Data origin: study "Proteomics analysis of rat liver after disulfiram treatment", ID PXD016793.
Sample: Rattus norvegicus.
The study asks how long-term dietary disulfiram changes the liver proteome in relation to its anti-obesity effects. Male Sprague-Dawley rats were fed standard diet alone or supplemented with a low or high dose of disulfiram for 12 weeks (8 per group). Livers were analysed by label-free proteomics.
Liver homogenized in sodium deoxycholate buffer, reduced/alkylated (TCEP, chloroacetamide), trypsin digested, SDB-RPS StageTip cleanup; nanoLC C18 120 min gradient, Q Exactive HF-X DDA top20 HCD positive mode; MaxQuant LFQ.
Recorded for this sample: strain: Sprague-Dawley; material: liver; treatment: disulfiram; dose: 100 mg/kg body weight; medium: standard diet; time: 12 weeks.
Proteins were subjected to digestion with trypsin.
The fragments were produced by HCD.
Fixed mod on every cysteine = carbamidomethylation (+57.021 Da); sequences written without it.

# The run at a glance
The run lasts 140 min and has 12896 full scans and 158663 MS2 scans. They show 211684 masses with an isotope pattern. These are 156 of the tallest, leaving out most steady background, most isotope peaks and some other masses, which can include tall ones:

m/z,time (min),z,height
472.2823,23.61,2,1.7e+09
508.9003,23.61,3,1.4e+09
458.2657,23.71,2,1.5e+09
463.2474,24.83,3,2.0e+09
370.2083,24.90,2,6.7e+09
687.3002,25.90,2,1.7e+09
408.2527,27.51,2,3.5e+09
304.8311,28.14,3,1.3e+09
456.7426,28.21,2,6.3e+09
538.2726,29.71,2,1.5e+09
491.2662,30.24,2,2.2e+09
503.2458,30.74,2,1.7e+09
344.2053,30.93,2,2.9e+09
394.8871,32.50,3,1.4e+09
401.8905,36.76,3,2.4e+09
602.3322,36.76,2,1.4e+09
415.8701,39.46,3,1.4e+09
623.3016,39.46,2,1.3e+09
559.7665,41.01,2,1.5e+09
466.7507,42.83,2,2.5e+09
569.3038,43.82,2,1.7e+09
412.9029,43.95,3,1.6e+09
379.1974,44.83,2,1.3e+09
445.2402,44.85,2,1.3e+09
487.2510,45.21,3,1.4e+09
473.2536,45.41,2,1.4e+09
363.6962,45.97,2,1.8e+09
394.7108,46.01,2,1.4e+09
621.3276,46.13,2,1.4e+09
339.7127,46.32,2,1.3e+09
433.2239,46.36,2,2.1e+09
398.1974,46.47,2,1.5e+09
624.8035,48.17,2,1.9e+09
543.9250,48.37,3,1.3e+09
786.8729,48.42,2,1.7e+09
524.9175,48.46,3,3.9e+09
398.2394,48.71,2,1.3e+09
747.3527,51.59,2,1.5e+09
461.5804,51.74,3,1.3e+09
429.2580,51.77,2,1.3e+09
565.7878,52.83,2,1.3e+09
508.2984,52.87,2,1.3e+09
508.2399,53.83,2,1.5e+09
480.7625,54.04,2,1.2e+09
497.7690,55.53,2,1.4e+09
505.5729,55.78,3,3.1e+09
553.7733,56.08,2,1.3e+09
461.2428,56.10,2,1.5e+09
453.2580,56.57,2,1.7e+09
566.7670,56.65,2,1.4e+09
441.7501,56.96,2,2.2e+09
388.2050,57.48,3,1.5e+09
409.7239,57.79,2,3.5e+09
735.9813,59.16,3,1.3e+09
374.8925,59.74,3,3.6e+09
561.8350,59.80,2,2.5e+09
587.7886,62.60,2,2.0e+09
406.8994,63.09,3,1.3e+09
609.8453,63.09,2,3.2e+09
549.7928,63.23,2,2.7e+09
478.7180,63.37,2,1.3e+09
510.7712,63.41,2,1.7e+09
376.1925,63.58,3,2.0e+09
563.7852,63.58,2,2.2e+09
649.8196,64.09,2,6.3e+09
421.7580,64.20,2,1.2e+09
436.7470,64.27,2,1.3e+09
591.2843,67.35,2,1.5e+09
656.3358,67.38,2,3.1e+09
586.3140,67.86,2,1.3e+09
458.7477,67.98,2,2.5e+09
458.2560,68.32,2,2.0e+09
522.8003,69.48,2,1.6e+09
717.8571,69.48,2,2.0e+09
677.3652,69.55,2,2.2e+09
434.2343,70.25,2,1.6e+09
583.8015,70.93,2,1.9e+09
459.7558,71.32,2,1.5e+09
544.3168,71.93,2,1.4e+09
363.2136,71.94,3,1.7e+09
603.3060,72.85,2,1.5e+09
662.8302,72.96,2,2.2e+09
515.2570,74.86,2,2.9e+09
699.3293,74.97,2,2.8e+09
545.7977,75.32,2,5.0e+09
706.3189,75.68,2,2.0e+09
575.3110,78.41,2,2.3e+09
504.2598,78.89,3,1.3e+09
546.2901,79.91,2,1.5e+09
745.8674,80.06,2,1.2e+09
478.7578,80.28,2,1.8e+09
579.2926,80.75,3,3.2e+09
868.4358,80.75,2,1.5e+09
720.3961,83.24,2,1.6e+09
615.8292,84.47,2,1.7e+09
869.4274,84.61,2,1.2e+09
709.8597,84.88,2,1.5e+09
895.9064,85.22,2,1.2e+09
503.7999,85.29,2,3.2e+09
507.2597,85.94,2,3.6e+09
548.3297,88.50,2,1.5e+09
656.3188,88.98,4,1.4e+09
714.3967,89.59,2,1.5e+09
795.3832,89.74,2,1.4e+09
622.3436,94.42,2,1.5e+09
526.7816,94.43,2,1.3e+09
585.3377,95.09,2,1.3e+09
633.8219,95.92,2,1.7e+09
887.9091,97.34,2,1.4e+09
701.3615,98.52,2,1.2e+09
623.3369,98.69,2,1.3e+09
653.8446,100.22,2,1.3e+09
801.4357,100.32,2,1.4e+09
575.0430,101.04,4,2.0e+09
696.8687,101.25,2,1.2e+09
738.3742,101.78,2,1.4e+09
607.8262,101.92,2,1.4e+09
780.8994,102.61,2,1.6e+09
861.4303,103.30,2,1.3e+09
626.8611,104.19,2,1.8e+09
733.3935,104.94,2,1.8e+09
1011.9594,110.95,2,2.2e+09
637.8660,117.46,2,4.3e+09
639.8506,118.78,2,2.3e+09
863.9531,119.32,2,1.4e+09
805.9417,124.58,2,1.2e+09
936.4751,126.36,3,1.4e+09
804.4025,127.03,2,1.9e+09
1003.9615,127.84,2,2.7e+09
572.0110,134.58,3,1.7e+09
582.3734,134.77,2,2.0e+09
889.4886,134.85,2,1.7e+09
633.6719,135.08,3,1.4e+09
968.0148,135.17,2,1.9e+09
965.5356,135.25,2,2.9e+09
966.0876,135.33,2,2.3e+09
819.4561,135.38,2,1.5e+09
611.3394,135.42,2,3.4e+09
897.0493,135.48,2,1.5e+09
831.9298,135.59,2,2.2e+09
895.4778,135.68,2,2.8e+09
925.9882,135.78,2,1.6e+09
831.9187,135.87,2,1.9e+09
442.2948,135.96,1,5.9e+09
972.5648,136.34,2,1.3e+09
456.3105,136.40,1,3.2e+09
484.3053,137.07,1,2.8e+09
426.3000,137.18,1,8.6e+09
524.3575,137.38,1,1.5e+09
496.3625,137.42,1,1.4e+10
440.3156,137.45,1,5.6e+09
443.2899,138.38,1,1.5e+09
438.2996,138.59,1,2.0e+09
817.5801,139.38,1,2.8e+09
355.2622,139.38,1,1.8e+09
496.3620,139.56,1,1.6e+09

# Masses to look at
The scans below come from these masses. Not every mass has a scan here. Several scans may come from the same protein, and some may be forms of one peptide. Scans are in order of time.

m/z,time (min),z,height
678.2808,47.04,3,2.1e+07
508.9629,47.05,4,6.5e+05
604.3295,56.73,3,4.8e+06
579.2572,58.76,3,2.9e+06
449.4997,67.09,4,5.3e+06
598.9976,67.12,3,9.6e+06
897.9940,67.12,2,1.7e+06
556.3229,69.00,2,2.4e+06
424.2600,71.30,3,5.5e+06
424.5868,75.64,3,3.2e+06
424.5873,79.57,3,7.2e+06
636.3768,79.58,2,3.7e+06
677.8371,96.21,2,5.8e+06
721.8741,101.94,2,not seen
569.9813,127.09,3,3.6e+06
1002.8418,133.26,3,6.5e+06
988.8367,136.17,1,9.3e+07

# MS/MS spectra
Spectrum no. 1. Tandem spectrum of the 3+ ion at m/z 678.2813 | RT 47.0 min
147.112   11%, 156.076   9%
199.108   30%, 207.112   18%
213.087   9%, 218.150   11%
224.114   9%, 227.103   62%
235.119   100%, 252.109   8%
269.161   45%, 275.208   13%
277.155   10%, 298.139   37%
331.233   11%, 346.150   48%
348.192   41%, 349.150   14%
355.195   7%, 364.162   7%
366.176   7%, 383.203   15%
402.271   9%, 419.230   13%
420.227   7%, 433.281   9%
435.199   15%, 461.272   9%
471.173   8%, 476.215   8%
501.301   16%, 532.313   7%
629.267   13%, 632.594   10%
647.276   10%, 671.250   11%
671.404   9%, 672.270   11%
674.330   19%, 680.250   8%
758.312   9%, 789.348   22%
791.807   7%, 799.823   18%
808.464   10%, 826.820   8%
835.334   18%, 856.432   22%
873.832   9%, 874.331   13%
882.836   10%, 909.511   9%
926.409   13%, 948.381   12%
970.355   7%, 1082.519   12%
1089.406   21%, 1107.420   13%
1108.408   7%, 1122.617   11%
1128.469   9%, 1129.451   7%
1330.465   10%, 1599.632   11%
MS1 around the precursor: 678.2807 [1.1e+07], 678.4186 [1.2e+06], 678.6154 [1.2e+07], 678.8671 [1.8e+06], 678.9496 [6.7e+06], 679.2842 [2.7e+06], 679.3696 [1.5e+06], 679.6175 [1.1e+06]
Assignment: HPEAPDEESDHDYQNHI (confidence 99%)
Source protein: Low affinity immunoglobulin gamma Fc region receptor II (Fcgr2, Q63203)
Matched peaks:
147.112   11% [?], 156.076   9% [?]
199.108   30% [int. PE-CO], 207.112   18% [?]
213.087   9% [int. PD], 218.150   11% [?]
224.114   9% [int. NH-CO], 227.103   62% [int. PE]
235.119   100% [b2+], 252.109   8% [int. NH]
269.161   45% [y2+], 275.208   13% [?]
277.155   10% [?], 298.139   37% [int. PEA]
331.233   11% [?], 346.150   48% [b3-H2O+]
348.192   41% [?], 349.150   14% [?]
355.195   7% [?], 364.162   7% [b3+]
366.176   7% [y3-NH3+], 383.203   15% [y3+]
402.271   9% [?], 419.230   13% [?]
420.227   7% [?], 433.281   9% [?]
435.199   15% [b4+], 461.272   9% [?]
471.173   8% [int. PDEE], 476.215   8% [?]
501.301   16% [?], 532.313   7% [?]
629.267   13% [y10++], 632.594   10% [y16+++]
647.276   10% [b6+], 671.250   11% [b12-H2O++]
671.404   9% [?], 672.270   11% [precursor-H2O+++]
674.330   19% [y5+], 680.250   8% [b12++]
758.312   9% [b7-H2O+], 789.348   22% [y6+]
791.807   7% [?], 799.823   18% [y13++]
808.464   10% [?], 826.820   8% [y14-NH3++]
835.334   18% [y14++], 856.432   22% [?]
873.832   9% [b15-H2O++], 874.331   13% [b15-NH3++]
882.836   10% [b15++], 909.511   9% [?]
926.409   13% [y7+], 948.381   12% [y16++]
970.355   7% [?], 1082.519   12% [?]
1089.406   21% [b10-H2O+], 1107.420   13% [b10+]
1108.408   7% [?], 1122.617   11% [?]
1128.469   9% [y9+], 1129.451   7% [?]
1330.465   10% [?], 1599.632   11% [?]
Probably mixed in: SFGGVTHGLPEKK, charge 2, m/z 678.87; its peaks: 147.112 is y1+; 275.208 is y2+; 349.150 is b4+; 501.301 is y4+; 671.404 is y6+; 808.464 is y7+; 856.432 is b9+; 909.511 is y8+; 1082.519 is b11+

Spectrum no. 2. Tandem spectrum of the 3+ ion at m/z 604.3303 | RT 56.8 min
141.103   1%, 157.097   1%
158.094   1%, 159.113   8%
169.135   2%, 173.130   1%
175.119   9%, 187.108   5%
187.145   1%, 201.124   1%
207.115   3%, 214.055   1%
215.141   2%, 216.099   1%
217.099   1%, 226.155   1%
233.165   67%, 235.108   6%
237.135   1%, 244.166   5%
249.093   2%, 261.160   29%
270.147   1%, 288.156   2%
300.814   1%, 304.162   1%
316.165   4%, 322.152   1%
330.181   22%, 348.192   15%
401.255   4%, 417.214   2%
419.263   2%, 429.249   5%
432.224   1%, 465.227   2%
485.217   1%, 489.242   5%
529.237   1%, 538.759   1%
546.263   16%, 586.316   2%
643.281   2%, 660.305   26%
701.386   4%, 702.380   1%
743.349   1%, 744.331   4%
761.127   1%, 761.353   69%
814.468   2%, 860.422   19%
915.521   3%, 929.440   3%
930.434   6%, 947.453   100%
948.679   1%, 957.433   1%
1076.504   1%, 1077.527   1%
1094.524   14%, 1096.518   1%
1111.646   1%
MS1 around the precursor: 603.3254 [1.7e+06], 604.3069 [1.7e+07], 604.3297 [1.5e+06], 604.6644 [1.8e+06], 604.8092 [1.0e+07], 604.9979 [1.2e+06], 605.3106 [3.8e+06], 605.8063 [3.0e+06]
Assignment: TM(ox)HVSKPVTITVQEPK (confidence 90%)
Source protein: Low affinity immunoglobulin gamma Fc region receptor II (Fcgr2, Q63203)
Matched peaks:
141.103   1% [?], 157.097   1% [?]
158.094   1% [?], 159.113   8% [?]
169.135   2% [?], 173.130   1% [?]
175.119   9% [?], 187.108   5% [y3++]
187.145   1% [?], 201.124   1% [?]
207.115   3% [?], 214.055   1% [?]
215.141   2% [?], 216.099   1% [?]
217.099   1% [?], 226.155   1% [y2-H2O+]
233.165   67% [?], 235.108   6% [?]
237.135   1% [?], 244.166   5% [y2+]
249.093   2% [b2+], 261.160   29% [?]
270.147   1% [?], 288.156   2% [?]
300.814   1% [?], 304.162   1% [?]
316.165   4% [?], 322.152   1% [b3-CH4SO+]
330.181   22% [?], 348.192   15% [?]
401.255   4% [?], 417.214   2% [?]
419.263   2% [?], 429.249   5% [?]
432.224   1% [?], 465.227   2% [?]
485.217   1% [b4+], 489.242   5% [?]
529.237   1% [?], 538.759   1% [?]
546.263   16% [?], 586.316   2% [?]
643.281   2% [?], 660.305   26% [?]
701.386   4% [y6+], 702.380   1% [?]
743.349   1% [?], 744.331   4% [?]
761.127   1% [?], 761.353   69% [?]
814.468   2% [y7+], 860.422   19% [?]
915.521   3% [y8+], 929.440   3% [?]
930.434   6% [?], 947.453   100% [?]
948.679   1% [?], 957.433   1% [?]
1076.504   1% [?], 1077.527   1% [?]
1094.524   14% [?], 1096.518   1% [?]
1111.646   1% [y10+]
Probably mixed in: IFSVTNGGQER, charge 2, m/z 604.31; its peaks: 175.119 is y1+; 261.160 is b2+; 304.162 is y2+; 348.192 is b3+; 432.224 is y3+; 489.242 is y4+; 546.263 is y5+; 660.305 is y6+; 761.353 is y7+; 860.422 is y8+; 947.453 is y9+; 1094.524 is y10+

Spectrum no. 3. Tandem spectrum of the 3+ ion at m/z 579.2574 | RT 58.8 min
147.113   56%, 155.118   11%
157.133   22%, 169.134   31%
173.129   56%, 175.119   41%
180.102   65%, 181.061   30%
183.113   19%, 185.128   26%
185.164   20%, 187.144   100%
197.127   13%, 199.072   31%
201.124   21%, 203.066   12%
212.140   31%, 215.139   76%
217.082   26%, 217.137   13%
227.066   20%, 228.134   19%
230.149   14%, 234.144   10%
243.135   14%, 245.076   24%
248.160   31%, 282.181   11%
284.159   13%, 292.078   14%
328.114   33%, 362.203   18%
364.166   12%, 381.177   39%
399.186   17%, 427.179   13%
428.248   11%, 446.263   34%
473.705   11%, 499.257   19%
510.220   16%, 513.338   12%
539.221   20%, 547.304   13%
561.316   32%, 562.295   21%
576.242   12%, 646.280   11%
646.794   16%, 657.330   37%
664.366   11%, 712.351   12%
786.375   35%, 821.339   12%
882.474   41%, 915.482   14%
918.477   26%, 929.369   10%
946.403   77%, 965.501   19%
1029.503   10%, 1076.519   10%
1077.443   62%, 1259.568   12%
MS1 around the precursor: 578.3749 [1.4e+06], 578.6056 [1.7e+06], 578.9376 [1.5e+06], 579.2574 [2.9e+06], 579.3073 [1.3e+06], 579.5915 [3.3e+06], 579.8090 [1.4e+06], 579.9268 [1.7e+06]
Assignment: EDTVTLMCEGTHNTK (confidence 99%)
Source protein: Low affinity immunoglobulin gamma Fc region receptor II (Fcgr2, Q63203)
Matched peaks:
147.113   56% [y1+], 155.118   11% [?]
157.133   22% [?], 169.134   31% [?]
173.129   56% [?], 175.119   41% [?]
180.102   65% [?], 181.061   30% [?]
183.113   19% [?], 185.128   26% [?]
185.164   20% [?], 187.144   100% [?]
197.127   13% [?], 199.072   31% [?]
201.124   21% [?], 203.066   12% [?]
212.140   31% [?], 215.139   76% [?]
217.082   26% [a2+], 217.137   13% [?]
227.066   20% [b2-H2O+], 228.134   19% [?]
230.149   14% [y2-H2O+], 234.144   10% [?]
243.135   14% [?], 245.076   24% [b2+]
248.160   31% [y2+], 282.181   11% [?]
284.159   13% [?], 292.078   14% [?]
328.114   33% [b3-H2O+], 362.203   18% [y3+]
364.166   12% [?], 381.177   39% [?]
399.186   17% [?], 427.179   13% [b4-H2O+]
428.248   11% [?], 446.263   34% [?]
473.705   11% [y8++], 499.257   19% [y4+]
510.220   16% [?], 513.338   12% [?]
539.221   20% [y9++], 547.304   13% [?]
561.316   32% [?], 562.295   21% [?]
576.242   12% [?], 646.280   11% [?]
646.794   16% [?], 657.330   37% [y6+]
664.366   11% [?], 712.351   12% [?]
786.375   35% [y7+], 821.339   12% [?]
882.474   41% [?], 915.482   14% [?]
918.477   26% [?], 929.369   10% [y8-NH3+]
946.403   77% [y8+], 965.501   19% [?]
1029.503   10% [?], 1076.519   10% [?]
1077.443   62% [y9+], 1259.568   12% [?]

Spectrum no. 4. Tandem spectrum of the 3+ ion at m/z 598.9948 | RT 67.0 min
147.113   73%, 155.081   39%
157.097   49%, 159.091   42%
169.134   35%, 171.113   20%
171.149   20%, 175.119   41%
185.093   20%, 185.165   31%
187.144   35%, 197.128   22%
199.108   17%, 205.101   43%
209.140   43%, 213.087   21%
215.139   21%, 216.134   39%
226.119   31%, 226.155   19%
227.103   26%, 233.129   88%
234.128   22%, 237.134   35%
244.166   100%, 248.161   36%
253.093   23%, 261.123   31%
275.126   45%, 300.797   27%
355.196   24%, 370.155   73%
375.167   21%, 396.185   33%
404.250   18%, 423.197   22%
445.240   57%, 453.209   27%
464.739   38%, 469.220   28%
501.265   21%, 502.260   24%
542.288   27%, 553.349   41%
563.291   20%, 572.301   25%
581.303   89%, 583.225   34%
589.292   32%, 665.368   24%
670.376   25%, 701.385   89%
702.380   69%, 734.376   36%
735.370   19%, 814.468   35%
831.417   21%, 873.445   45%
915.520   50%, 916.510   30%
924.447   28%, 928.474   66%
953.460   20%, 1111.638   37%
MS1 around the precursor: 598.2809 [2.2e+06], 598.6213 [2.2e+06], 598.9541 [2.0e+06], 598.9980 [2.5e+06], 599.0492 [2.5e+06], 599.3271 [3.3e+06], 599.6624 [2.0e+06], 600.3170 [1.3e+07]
Relative to scan 2, the neutral mass is about 16.01 Da lighter. The peaks in common include that scan's y2+, y6+, y7+, y8+ and y10+. Shifted by that mass: scan 2's b4+ to 469.220.
Assignment: TMHVSKPVTITVQEPK (confidence 90%)
Source protein: Low affinity immunoglobulin gamma Fc region receptor II (Fcgr2, Q63203)
Matched peaks:
147.113   73% [y1+], 155.081   39% [?]
157.097   49% [?], 159.091   42% [?]
169.134   35% [?], 171.113   20% [?]
171.149   20% [?], 175.119   41% [?]
185.093   20% [?], 185.165   31% [?]
187.144   35% [?], 197.128   22% [?]
199.108   17% [?], 205.101   43% [a2+]
209.140   43% [?], 213.087   21% [?]
215.139   21% [?], 216.134   39% [?]
226.119   31% [?], 226.155   19% [y2-H2O+]
227.103   26% [?], 233.129   88% [?]
234.128   22% [?], 237.134   35% [?]
244.166   100% [y2+], 248.161   36% [?]
253.093   23% [?], 261.123   31% [?]
275.126   45% [?], 300.797   27% [?]
355.196   24% [y3-H2O+], 370.155   73% [b3+]
375.167   21% [?], 396.185   33% [?]
404.250   18% [?], 423.197   22% [?]
445.240   57% [?], 453.209   27% [?]
464.739   38% [?], 469.220   28% [b4+]
501.265   21% [y4+], 502.260   24% [?]
542.288   27% [?], 553.349   41% [?]
563.291   20% [?], 572.301   25% [?]
581.303   89% [?], 583.225   34% [?]
589.292   32% [?], 665.368   24% [?]
670.376   25% [?], 701.385   89% [y6+]
702.380   69% [?], 734.376   36% [?]
735.370   19% [?], 814.468   35% [y7+]
831.417   21% [?], 873.445   45% [?]
915.520   50% [y8+], 916.510   30% [?]
924.447   28% [?], 928.474   66% [?]
953.460   20% [?], 1111.638   37% [y10+]

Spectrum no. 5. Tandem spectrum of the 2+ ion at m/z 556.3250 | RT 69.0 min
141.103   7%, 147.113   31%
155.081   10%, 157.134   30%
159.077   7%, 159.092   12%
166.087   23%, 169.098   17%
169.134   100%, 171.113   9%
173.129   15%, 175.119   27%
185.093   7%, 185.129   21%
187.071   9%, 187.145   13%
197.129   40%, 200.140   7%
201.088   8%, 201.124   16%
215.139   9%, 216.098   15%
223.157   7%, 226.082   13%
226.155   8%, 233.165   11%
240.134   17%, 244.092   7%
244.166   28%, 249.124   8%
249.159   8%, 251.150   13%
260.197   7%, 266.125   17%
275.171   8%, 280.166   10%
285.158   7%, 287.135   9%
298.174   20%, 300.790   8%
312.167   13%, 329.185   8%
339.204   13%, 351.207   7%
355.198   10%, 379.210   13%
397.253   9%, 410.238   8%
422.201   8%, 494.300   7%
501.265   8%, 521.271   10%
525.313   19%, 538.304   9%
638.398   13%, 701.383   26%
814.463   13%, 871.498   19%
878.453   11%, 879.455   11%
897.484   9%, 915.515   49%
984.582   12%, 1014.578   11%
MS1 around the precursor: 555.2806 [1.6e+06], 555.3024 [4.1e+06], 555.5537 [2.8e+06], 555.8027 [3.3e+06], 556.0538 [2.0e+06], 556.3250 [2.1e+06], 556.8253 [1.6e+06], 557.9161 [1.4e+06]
Compared with scan 4, the neutral mass is about 683.33 Da lighter. The peaks in common include that scan's y1+, y2+, y4+, y6+, y7+ and y8+.
Assignment: PVTITVQEPK (confidence 99%)
Source protein: Low affinity immunoglobulin gamma Fc region receptor II (Fcgr2, Q63203)
Matched peaks:
141.103   7% [?], 147.113   31% [y1+]
155.081   10% [?], 157.134   30% [?]
159.077   7% [?], 159.092   12% [?]
166.087   23% [?], 169.098   17% [?]
169.134   100% [a2+], 171.113   9% [?]
173.129   15% [?], 175.119   27% [?]
185.093   7% [?], 185.129   21% [?]
187.071   9% [?], 187.145   13% [?]
197.129   40% [b2+], 200.140   7% [?]
201.088   8% [?], 201.124   16% [?]
215.139   9% [?], 216.098   15% [?]
223.157   7% [?], 226.082   13% [?]
226.155   8% [y2-H2O+], 233.165   11% [?]
240.134   17% [?], 244.092   7% [?]
244.166   28% [y2+], 249.124   8% [?]
249.159   8% [?], 251.150   13% [?]
260.197   7% [?], 266.125   17% [?]
275.171   8% [?], 280.166   10% [b3-H2O+]
285.158   7% [?], 287.135   9% [?]
298.174   20% [b3+], 300.790   8% [?]
312.167   13% [?], 329.185   8% [?]
339.204   13% [?], 351.207   7% [?]
355.198   10% [y3-H2O+], 379.210   13% [?]
397.253   9% [?], 410.238   8% [?]
422.201   8% [?], 494.300   7% [b5-H2O+]
501.265   8% [y4+], 521.271   10% [?]
525.313   19% [?], 538.304   9% [?]
638.398   13% [?], 701.383   26% [y6+]
814.463   13% [y7+], 871.498   19% [?]
878.453   11% [?], 879.455   11% [?]
897.484   9% [?], 915.515   49% [y8+]
984.582   12% [?], 1014.578   11% [y9+]

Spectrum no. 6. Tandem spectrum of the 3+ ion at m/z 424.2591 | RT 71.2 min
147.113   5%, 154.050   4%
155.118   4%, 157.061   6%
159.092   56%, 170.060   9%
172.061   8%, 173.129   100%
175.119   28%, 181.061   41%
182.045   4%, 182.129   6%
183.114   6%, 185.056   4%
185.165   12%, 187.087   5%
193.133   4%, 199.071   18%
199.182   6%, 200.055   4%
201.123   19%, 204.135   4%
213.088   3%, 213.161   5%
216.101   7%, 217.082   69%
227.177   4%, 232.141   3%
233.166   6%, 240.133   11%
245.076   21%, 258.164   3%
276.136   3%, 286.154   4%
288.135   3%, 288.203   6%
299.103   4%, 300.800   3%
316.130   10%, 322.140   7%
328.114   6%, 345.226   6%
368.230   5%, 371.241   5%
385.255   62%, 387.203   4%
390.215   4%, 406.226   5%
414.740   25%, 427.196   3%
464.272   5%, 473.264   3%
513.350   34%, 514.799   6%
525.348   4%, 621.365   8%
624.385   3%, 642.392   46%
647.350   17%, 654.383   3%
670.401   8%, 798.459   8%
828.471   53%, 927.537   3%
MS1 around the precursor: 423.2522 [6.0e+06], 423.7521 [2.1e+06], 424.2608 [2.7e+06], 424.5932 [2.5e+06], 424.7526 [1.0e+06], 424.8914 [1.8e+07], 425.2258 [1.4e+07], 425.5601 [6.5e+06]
Assignment: VLLFQNGKPVR (confidence 90%)
Source protein: Low affinity immunoglobulin gamma Fc region receptor II (Fcgr2, Q63203) (or a close relative)
Matched peaks:
147.113   5% [?], 154.050   4% [?]
155.118   4% [?], 157.061   6% [?]
159.092   56% [?], 170.060   9% [?]
172.061   8% [?], 173.129   100% [?]
175.119   28% [y1+], 181.061   41% [?]
182.045   4% [?], 182.129   6% [?]
183.114   6% [?], 185.056   4% [?]
185.165   12% [a2+], 187.087   5% [?]
193.133   4% [?], 199.071   18% [?]
199.182   6% [?], 200.055   4% [?]
201.123   19% [?], 204.135   4% [?]
213.088   3% [?], 213.161   5% [b2+]
216.101   7% [?], 217.082   69% [?]
227.177   4% [?], 232.141   3% [?]
233.166   6% [?], 240.133   11% [?]
245.076   21% [?], 258.164   3% [?]
276.136   3% [?], 286.154   4% [?]
288.135   3% [?], 288.203   6% [?]
299.103   4% [?], 300.800   3% [?]
316.130   10% [?], 322.140   7% [?]
328.114   6% [?], 345.226   6% [?]
368.230   5% [?], 371.241   5% [y3+]
385.255   62% [?], 387.203   4% [?]
390.215   4% [?], 406.226   5% [?]
414.740   25% [?], 427.196   3% [?]
464.272   5% [?], 473.264   3% [y8++]
513.350   34% [?], 514.799   6% [?]
525.348   4% [?], 621.365   8% [?]
624.385   3% [?], 642.392   46% [?]
647.350   17% [?], 654.383   3% [?]
670.401   8% [y6+], 798.459   8% [y7+]
828.471   53% [?], 927.537   3% [?]
Probably mixed in: DETVWEKPLR, charge 3, m/z 424.89; its peaks: 245.076 is b2+; 288.203 is y2+; 385.255 is y3+; 513.350 is y4+; 642.392 is y5+; 828.471 is y6+; 927.537 is y7+

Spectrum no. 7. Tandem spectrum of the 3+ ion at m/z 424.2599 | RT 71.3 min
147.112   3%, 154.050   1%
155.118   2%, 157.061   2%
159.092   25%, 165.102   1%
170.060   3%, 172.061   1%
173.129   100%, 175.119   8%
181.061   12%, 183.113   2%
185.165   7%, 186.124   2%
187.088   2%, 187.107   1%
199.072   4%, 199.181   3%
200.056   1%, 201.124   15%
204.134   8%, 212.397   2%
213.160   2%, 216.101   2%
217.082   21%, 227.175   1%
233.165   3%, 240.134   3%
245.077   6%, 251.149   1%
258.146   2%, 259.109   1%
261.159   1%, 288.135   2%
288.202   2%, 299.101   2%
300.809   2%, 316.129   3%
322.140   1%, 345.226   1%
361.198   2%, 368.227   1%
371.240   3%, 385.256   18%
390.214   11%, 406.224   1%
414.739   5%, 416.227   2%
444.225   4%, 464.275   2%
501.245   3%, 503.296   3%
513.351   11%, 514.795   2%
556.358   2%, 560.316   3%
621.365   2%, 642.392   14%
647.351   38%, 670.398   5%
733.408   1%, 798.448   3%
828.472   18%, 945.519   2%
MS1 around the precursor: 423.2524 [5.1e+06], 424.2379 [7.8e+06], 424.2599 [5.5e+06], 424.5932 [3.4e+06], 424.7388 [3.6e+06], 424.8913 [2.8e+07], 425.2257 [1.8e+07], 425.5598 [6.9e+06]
The same precursor as scan 6 and at about the same time. Recurring here: that scan's b2+, y1+, y3+, y6+ and y7+.
Assignment: VLLFQNGKPVR (confidence 90%)
Source protein: Low affinity immunoglobulin gamma Fc region receptor II (Fcgr2, Q63203) (or a close relative)
Matched peaks:
147.112   3% [?], 154.050   1% [?]
155.118   2% [?], 157.061   2% [?]
159.092   25% [?], 165.102   1% [?]
170.060   3% [?], 172.061   1% [?]
173.129   100% [?], 175.119   8% [y1+]
181.061   12% [?], 183.113   2% [?]
185.165   7% [a2+], 186.124   2% [y3++]
187.088   2% [?], 187.107   1% [?]
199.072   4% [?], 199.181   3% [?]
200.056   1% [?], 201.124   15% [?]
204.134   8% [?], 212.397   2% [?]
213.160   2% [b2+], 216.101   2% [?]
217.082   21% [?], 227.175   1% [?]
233.165   3% [?], 240.134   3% [?]
245.077   6% [?], 251.149   1% [?]
258.146   2% [?], 259.109   1% [?]
261.159   1% [?], 288.135   2% [?]
288.202   2% [?], 299.101   2% [?]
300.809   2% [?], 316.129   3% [?]
322.140   1% [?], 345.226   1% [?]
361.198   2% [?], 368.227   1% [?]
371.240   3% [y3+], 385.256   18% [?]
390.214   11% [?], 406.224   1% [?]
414.739   5% [?], 416.227   2% [?]
444.225   4% [?], 464.275   2% [?]
501.245   3% [?], 503.296   3% [?]
513.351   11% [?], 514.795   2% [?]
556.358   2% [y5+], 560.316   3% [?]
621.365   2% [?], 642.392   14% [?]
647.351   38% [?], 670.398   5% [y6+]
733.408   1% [?], 798.448   3% [y7+]
828.472   18% [?], 945.519   2% [y8+]
Probably mixed in: DETVWEKPLR, charge 3, m/z 424.89; its peaks: 245.077 is b2+; 288.202 is y2+; 385.256 is y3+; 513.351 is y4+; 642.392 is y5+; 828.472 is y6+

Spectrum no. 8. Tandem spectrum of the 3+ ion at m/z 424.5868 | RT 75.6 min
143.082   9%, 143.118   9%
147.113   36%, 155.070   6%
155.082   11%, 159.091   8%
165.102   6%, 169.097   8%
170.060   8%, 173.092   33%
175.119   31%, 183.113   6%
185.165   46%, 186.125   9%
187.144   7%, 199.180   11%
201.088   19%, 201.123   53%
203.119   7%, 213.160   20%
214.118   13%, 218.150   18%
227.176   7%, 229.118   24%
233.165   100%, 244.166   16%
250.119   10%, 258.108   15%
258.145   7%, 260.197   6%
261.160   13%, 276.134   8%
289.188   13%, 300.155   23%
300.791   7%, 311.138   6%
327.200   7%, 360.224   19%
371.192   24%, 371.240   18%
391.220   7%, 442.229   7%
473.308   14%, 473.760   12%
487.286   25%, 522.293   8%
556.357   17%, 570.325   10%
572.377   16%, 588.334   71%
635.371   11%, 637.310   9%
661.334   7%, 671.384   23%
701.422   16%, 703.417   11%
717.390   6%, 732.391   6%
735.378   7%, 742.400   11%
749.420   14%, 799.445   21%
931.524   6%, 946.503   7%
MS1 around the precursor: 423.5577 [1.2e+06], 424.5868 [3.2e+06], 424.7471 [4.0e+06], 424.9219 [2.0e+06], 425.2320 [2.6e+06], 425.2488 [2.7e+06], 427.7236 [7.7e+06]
Relative to scan 7, the neutral mass is about 0.98 Da heavier. Recurring here: that scan's b2+, y1+, y3+, y3++ and y5+. Shifted by that mass: that scan's y6+ to 671.384, y7+ to 799.445, y8+ to 946.503.
Assignment: VLLFQN(deam)GKPVR (confidence 99%)
Source protein: Low affinity immunoglobulin gamma Fc region receptor II (Fcgr2, Q63203) (or a close relative)
Matched peaks:
143.082   9% [?], 143.118   9% [?]
147.113   36% [?], 155.070   6% [?]
155.082   11% [?], 159.091   8% [?]
165.102   6% [?], 169.097   8% [?]
170.060   8% [?], 173.092   33% [?]
175.119   31% [y1+], 183.113   6% [?]
185.165   46% [a2+], 186.125   9% [y3++]
187.144   7% [?], 199.180   11% [?]
201.088   19% [?], 201.123   53% [?]
203.119   7% [?], 213.160   20% [b2+]
214.118   13% [?], 218.150   18% [?]
227.176   7% [?], 229.118   24% [?]
233.165   100% [?], 244.166   16% [?]
250.119   10% [?], 258.108   15% [?]
258.145   7% [?], 260.197   6% [?]
261.160   13% [?], 276.134   8% [?]
289.188   13% [?], 300.155   23% [?]
300.791   7% [?], 311.138   6% [?]
327.200   7% [?], 360.224   19% [?]
371.192   24% [?], 371.240   18% [y3+]
391.220   7% [?], 442.229   7% [?]
473.308   14% [b4+], 473.760   12% [y8++]
487.286   25% [?], 522.293   8% [?]
556.357   17% [y5+], 570.325   10% [?]
572.377   16% [?], 588.334   71% [?]
635.371   11% [?], 637.310   9% [?]
661.334   7% [?], 671.384   23% [y6+]
701.422   16% [?], 703.417   11% [?]
717.390   6% [?], 732.391   6% [?]
735.378   7% [?], 742.400   11% [?]
749.420   14% [?], 799.445   21% [y7+]
931.524   6% [?], 946.503   7% [y8+]

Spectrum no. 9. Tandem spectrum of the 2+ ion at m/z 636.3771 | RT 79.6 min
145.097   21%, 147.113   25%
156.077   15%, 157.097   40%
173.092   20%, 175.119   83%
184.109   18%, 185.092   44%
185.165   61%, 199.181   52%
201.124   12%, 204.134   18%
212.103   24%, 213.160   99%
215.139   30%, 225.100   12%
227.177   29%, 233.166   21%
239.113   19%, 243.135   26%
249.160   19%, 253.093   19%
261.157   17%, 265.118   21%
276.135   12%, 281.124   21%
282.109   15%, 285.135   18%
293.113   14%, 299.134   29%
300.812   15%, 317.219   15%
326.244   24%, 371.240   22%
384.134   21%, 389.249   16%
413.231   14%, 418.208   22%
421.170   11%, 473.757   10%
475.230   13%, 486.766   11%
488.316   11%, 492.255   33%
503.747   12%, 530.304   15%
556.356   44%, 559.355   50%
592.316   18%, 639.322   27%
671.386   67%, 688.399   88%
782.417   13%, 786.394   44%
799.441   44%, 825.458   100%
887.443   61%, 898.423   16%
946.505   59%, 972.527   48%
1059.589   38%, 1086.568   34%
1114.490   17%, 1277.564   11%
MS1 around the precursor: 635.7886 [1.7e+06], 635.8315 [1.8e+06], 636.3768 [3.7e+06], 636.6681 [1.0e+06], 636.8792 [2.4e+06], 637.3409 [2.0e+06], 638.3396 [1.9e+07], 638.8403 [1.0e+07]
Same neutral mass as scan 8, at another charge, but 4 min later. Recurring here: that scan's b2+, y1+, y3+, y5+, y6+, y7+, y8+ and y8++.
Assignment: VLLFQN(deam)GKPVR (confidence 99%)
Source protein: Low affinity immunoglobulin gamma Fc region receptor II (Fcgr2, Q63203) (or a close relative)
Matched peaks:
145.097   21% [?], 147.113   25% [?]
156.077   15% [?], 157.097   40% [?]
173.092   20% [?], 175.119   83% [y1+]
184.109   18% [?], 185.092   44% [?]
185.165   61% [a2+], 199.181   52% [?]
201.124   12% [?], 204.134   18% [?]
212.103   24% [?], 213.160   99% [b2+]
215.139   30% [?], 225.100   12% [?]
227.177   29% [?], 233.166   21% [?]
239.113   19% [?], 243.135   26% [?]
249.160   19% [?], 253.093   19% [?]
261.157   17% [?], 265.118   21% [?]
276.135   12% [?], 281.124   21% [?]
282.109   15% [?], 285.135   18% [?]
293.113   14% [?], 299.134   29% [?]
300.812   15% [?], 317.219   15% [?]
326.244   24% [b3+], 371.240   22% [y3+]
384.134   21% [?], 389.249   16% [?]
413.231   14% [?], 418.208   22% [?]
421.170   11% [?], 473.757   10% [y8++]
475.230   13% [?], 486.766   11% [?]
488.316   11% [?], 492.255   33% [?]
503.747   12% [?], 530.304   15% [y9++]
556.356   44% [y5+], 559.355   50% [?]
592.316   18% [?], 639.322   27% [?]
671.386   67% [y6+], 688.399   88% [?]
782.417   13% [y7-NH3+], 786.394   44% [?]
799.441   44% [y7+], 825.458   100% [?]
887.443   61% [?], 898.423   16% [?]
946.505   59% [y8+], 972.527   48% [?]
1059.589   38% [y9+], 1086.568   34% [?]
1114.490   17% [?], 1277.564   11% [?]

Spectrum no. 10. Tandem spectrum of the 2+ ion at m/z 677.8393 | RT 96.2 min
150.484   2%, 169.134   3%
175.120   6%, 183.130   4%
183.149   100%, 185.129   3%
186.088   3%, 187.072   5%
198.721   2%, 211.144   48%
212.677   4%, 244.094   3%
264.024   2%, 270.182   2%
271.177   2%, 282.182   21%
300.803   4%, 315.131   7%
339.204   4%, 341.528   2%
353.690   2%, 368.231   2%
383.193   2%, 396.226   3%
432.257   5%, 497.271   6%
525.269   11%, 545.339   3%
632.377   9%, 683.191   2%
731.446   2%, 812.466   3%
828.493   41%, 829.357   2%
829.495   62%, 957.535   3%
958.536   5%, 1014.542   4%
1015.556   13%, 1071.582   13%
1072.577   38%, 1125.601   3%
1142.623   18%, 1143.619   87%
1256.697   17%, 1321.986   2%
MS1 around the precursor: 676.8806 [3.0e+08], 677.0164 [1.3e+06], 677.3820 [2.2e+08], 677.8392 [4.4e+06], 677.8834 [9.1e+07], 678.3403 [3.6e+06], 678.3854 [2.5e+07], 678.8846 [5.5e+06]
Assignment: unidentified

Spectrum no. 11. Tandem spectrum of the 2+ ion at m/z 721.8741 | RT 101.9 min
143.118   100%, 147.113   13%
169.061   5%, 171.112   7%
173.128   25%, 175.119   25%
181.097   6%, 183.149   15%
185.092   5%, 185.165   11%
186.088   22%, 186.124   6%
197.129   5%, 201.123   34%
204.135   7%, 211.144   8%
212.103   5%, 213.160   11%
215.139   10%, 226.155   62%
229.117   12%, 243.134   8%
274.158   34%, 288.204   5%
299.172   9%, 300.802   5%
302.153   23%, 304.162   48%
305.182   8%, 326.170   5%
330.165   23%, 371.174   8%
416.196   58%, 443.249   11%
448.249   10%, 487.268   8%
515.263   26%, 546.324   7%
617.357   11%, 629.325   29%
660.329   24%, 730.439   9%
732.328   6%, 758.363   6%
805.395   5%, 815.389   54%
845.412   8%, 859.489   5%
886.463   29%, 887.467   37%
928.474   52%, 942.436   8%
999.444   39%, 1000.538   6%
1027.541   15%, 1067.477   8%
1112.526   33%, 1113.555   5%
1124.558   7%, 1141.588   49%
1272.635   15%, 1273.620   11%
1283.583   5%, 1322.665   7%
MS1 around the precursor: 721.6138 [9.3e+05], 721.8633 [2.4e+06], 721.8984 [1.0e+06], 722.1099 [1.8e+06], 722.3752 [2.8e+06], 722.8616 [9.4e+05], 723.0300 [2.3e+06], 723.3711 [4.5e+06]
Assignment: unidentified
Part of the spectrum fits: VEPADRHPQCLCLSPTYELALQTGK, charge 4, m/z 721.61; its peaks: 147.113 is y1+; 204.135 is y2+; 229.117 is b2+; 305.182 is y3+; 326.170 is b3+; 546.324 is y5+; 617.357 is y6+; 805.395 is b7+; 859.489 is y8+

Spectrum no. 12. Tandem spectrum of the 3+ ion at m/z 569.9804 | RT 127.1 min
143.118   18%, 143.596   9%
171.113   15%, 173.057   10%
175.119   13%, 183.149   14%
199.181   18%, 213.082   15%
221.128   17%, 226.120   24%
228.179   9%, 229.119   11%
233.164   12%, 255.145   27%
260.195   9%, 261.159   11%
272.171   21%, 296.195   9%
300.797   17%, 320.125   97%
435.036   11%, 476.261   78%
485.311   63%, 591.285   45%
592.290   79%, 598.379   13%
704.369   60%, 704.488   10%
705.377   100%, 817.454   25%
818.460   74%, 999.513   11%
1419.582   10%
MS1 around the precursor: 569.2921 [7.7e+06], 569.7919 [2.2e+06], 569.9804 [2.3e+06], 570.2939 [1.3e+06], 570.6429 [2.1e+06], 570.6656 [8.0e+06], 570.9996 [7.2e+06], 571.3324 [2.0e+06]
Assignment: not identified

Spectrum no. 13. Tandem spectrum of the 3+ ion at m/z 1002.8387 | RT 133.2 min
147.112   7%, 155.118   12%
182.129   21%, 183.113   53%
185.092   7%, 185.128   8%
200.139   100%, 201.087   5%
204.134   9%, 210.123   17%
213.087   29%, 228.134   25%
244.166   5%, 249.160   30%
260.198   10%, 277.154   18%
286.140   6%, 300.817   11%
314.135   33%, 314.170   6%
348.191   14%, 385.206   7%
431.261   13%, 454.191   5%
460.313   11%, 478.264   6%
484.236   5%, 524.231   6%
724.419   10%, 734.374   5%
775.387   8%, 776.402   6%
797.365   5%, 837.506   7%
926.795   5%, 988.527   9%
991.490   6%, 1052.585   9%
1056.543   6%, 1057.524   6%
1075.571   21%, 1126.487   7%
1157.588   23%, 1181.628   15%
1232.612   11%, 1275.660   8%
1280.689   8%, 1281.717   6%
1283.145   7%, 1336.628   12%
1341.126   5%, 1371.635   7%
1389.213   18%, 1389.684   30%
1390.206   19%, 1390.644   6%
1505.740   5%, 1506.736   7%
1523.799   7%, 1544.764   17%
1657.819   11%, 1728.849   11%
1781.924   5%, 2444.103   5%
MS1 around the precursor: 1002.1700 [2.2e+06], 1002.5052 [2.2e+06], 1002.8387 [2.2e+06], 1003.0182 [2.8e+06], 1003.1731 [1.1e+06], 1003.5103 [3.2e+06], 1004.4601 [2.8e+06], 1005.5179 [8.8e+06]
Assignment: QVPDTPSGLEEAEKNEVENTITYSLLK isolated at M+2 (confidence 90%)
Source protein: Low affinity immunoglobulin gamma Fc region receptor II (Fcgr2, Q63203)
Matched peaks:
147.112   7% [y1+], 155.118   12% [?]
182.129   21% [?], 183.113   53% [?]
185.092   7% [?], 185.128   8% [?]
200.139   100% [a2+], 201.087   5% [?]
204.134   9% [?], 210.123   17% [b2-H2O+]
213.087   29% [?], 228.134   25% [b2+]
244.166   5% [?], 249.160   30% [?]
260.198   10% [y2+], 277.154   18% [?]
286.140   6% [int. TPS], 300.817   11% [?]
314.135   33% [int. PDT], 314.170   6% [?]
348.191   14% [?], 385.206   7% [?]
431.261   13% [?], 454.191   5% [?]
460.313   11% [y4+], 478.264   6% [?]
484.236   5% [int. PSGLE], 524.231   6% [b5-NH3+]
724.419   10% [y6+], 734.374   5% [?]
775.387   8% [?], 776.402   6% [?]
797.365   5% [?], 837.506   7% [y7+]
926.795   5% [?], 988.527   9% [?]
991.490   6% [?], 1052.585   9% [y9+]
1056.543   6% [?], 1057.524   6% [?]
1075.571   21% [?], 1126.487   7% [?]
1157.588   23% [?], 1181.628   15% [y10+]
1232.612   11% [y22++], 1275.660   8% [?]
1280.689   8% [y11+], 1281.717   6% [?]
1283.145   7% [y23++], 1336.628   12% [?]
1341.126   5% [?], 1371.635   7% [?]
1389.213   18% [y25++], 1389.684   30% [?]
1390.206   19% [?], 1390.644   6% [?]
1505.740   5% [?], 1506.736   7% [?]
1523.799   7% [y13+], 1544.764   17% [?]
1657.819   11% [?], 1728.849   11% [?]
1781.924   5% [?], 2444.103   5% [?]

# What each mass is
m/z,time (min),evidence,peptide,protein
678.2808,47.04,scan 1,HPEAPDEESDHDYQNHI,Fcgr2
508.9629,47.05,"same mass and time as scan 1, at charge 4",HPEAPDEESDHDYQNHI,Fcgr2
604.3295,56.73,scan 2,TM(ox)HVSKPVTITVQEPK,Fcgr2
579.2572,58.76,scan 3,EDTVTLMCEGTHNTK,Fcgr2
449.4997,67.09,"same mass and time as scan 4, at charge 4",TMHVSKPVTITVQEPK,Fcgr2
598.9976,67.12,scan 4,TMHVSKPVTITVQEPK,Fcgr2
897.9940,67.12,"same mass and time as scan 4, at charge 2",TMHVSKPVTITVQEPK,Fcgr2
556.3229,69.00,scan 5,PVTITVQEPK,Fcgr2
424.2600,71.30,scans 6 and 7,VLLFQNGKPVR,Fcgr2 (or a close relative)
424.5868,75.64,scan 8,VLLFQN(deam)GKPVR,Fcgr2 (or a close relative)
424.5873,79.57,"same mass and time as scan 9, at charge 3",VLLFQN(deam)GKPVR,Fcgr2 (or a close relative)
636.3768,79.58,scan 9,VLLFQN(deam)GKPVR,Fcgr2 (or a close relative)
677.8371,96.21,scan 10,unassigned,-
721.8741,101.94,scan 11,unassigned,-
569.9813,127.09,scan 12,unassigned,-
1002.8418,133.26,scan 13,QVPDTPSGLEEAEKNEVENTITYSLLK isolated at M+2,Fcgr2
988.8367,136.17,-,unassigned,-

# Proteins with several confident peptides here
- Scans 1, 2, 3, 4, 5, 6, 7, 8, 9 and 13: 6 peptides of Low affinity immunoglobulin gamma Fc region receptor II (Fcgr2, Q63203). These scans cover residues 52-66, 151-161, 191-206 and 242-285 of its 285 residues. 1 of the peptides could also come from a close relative.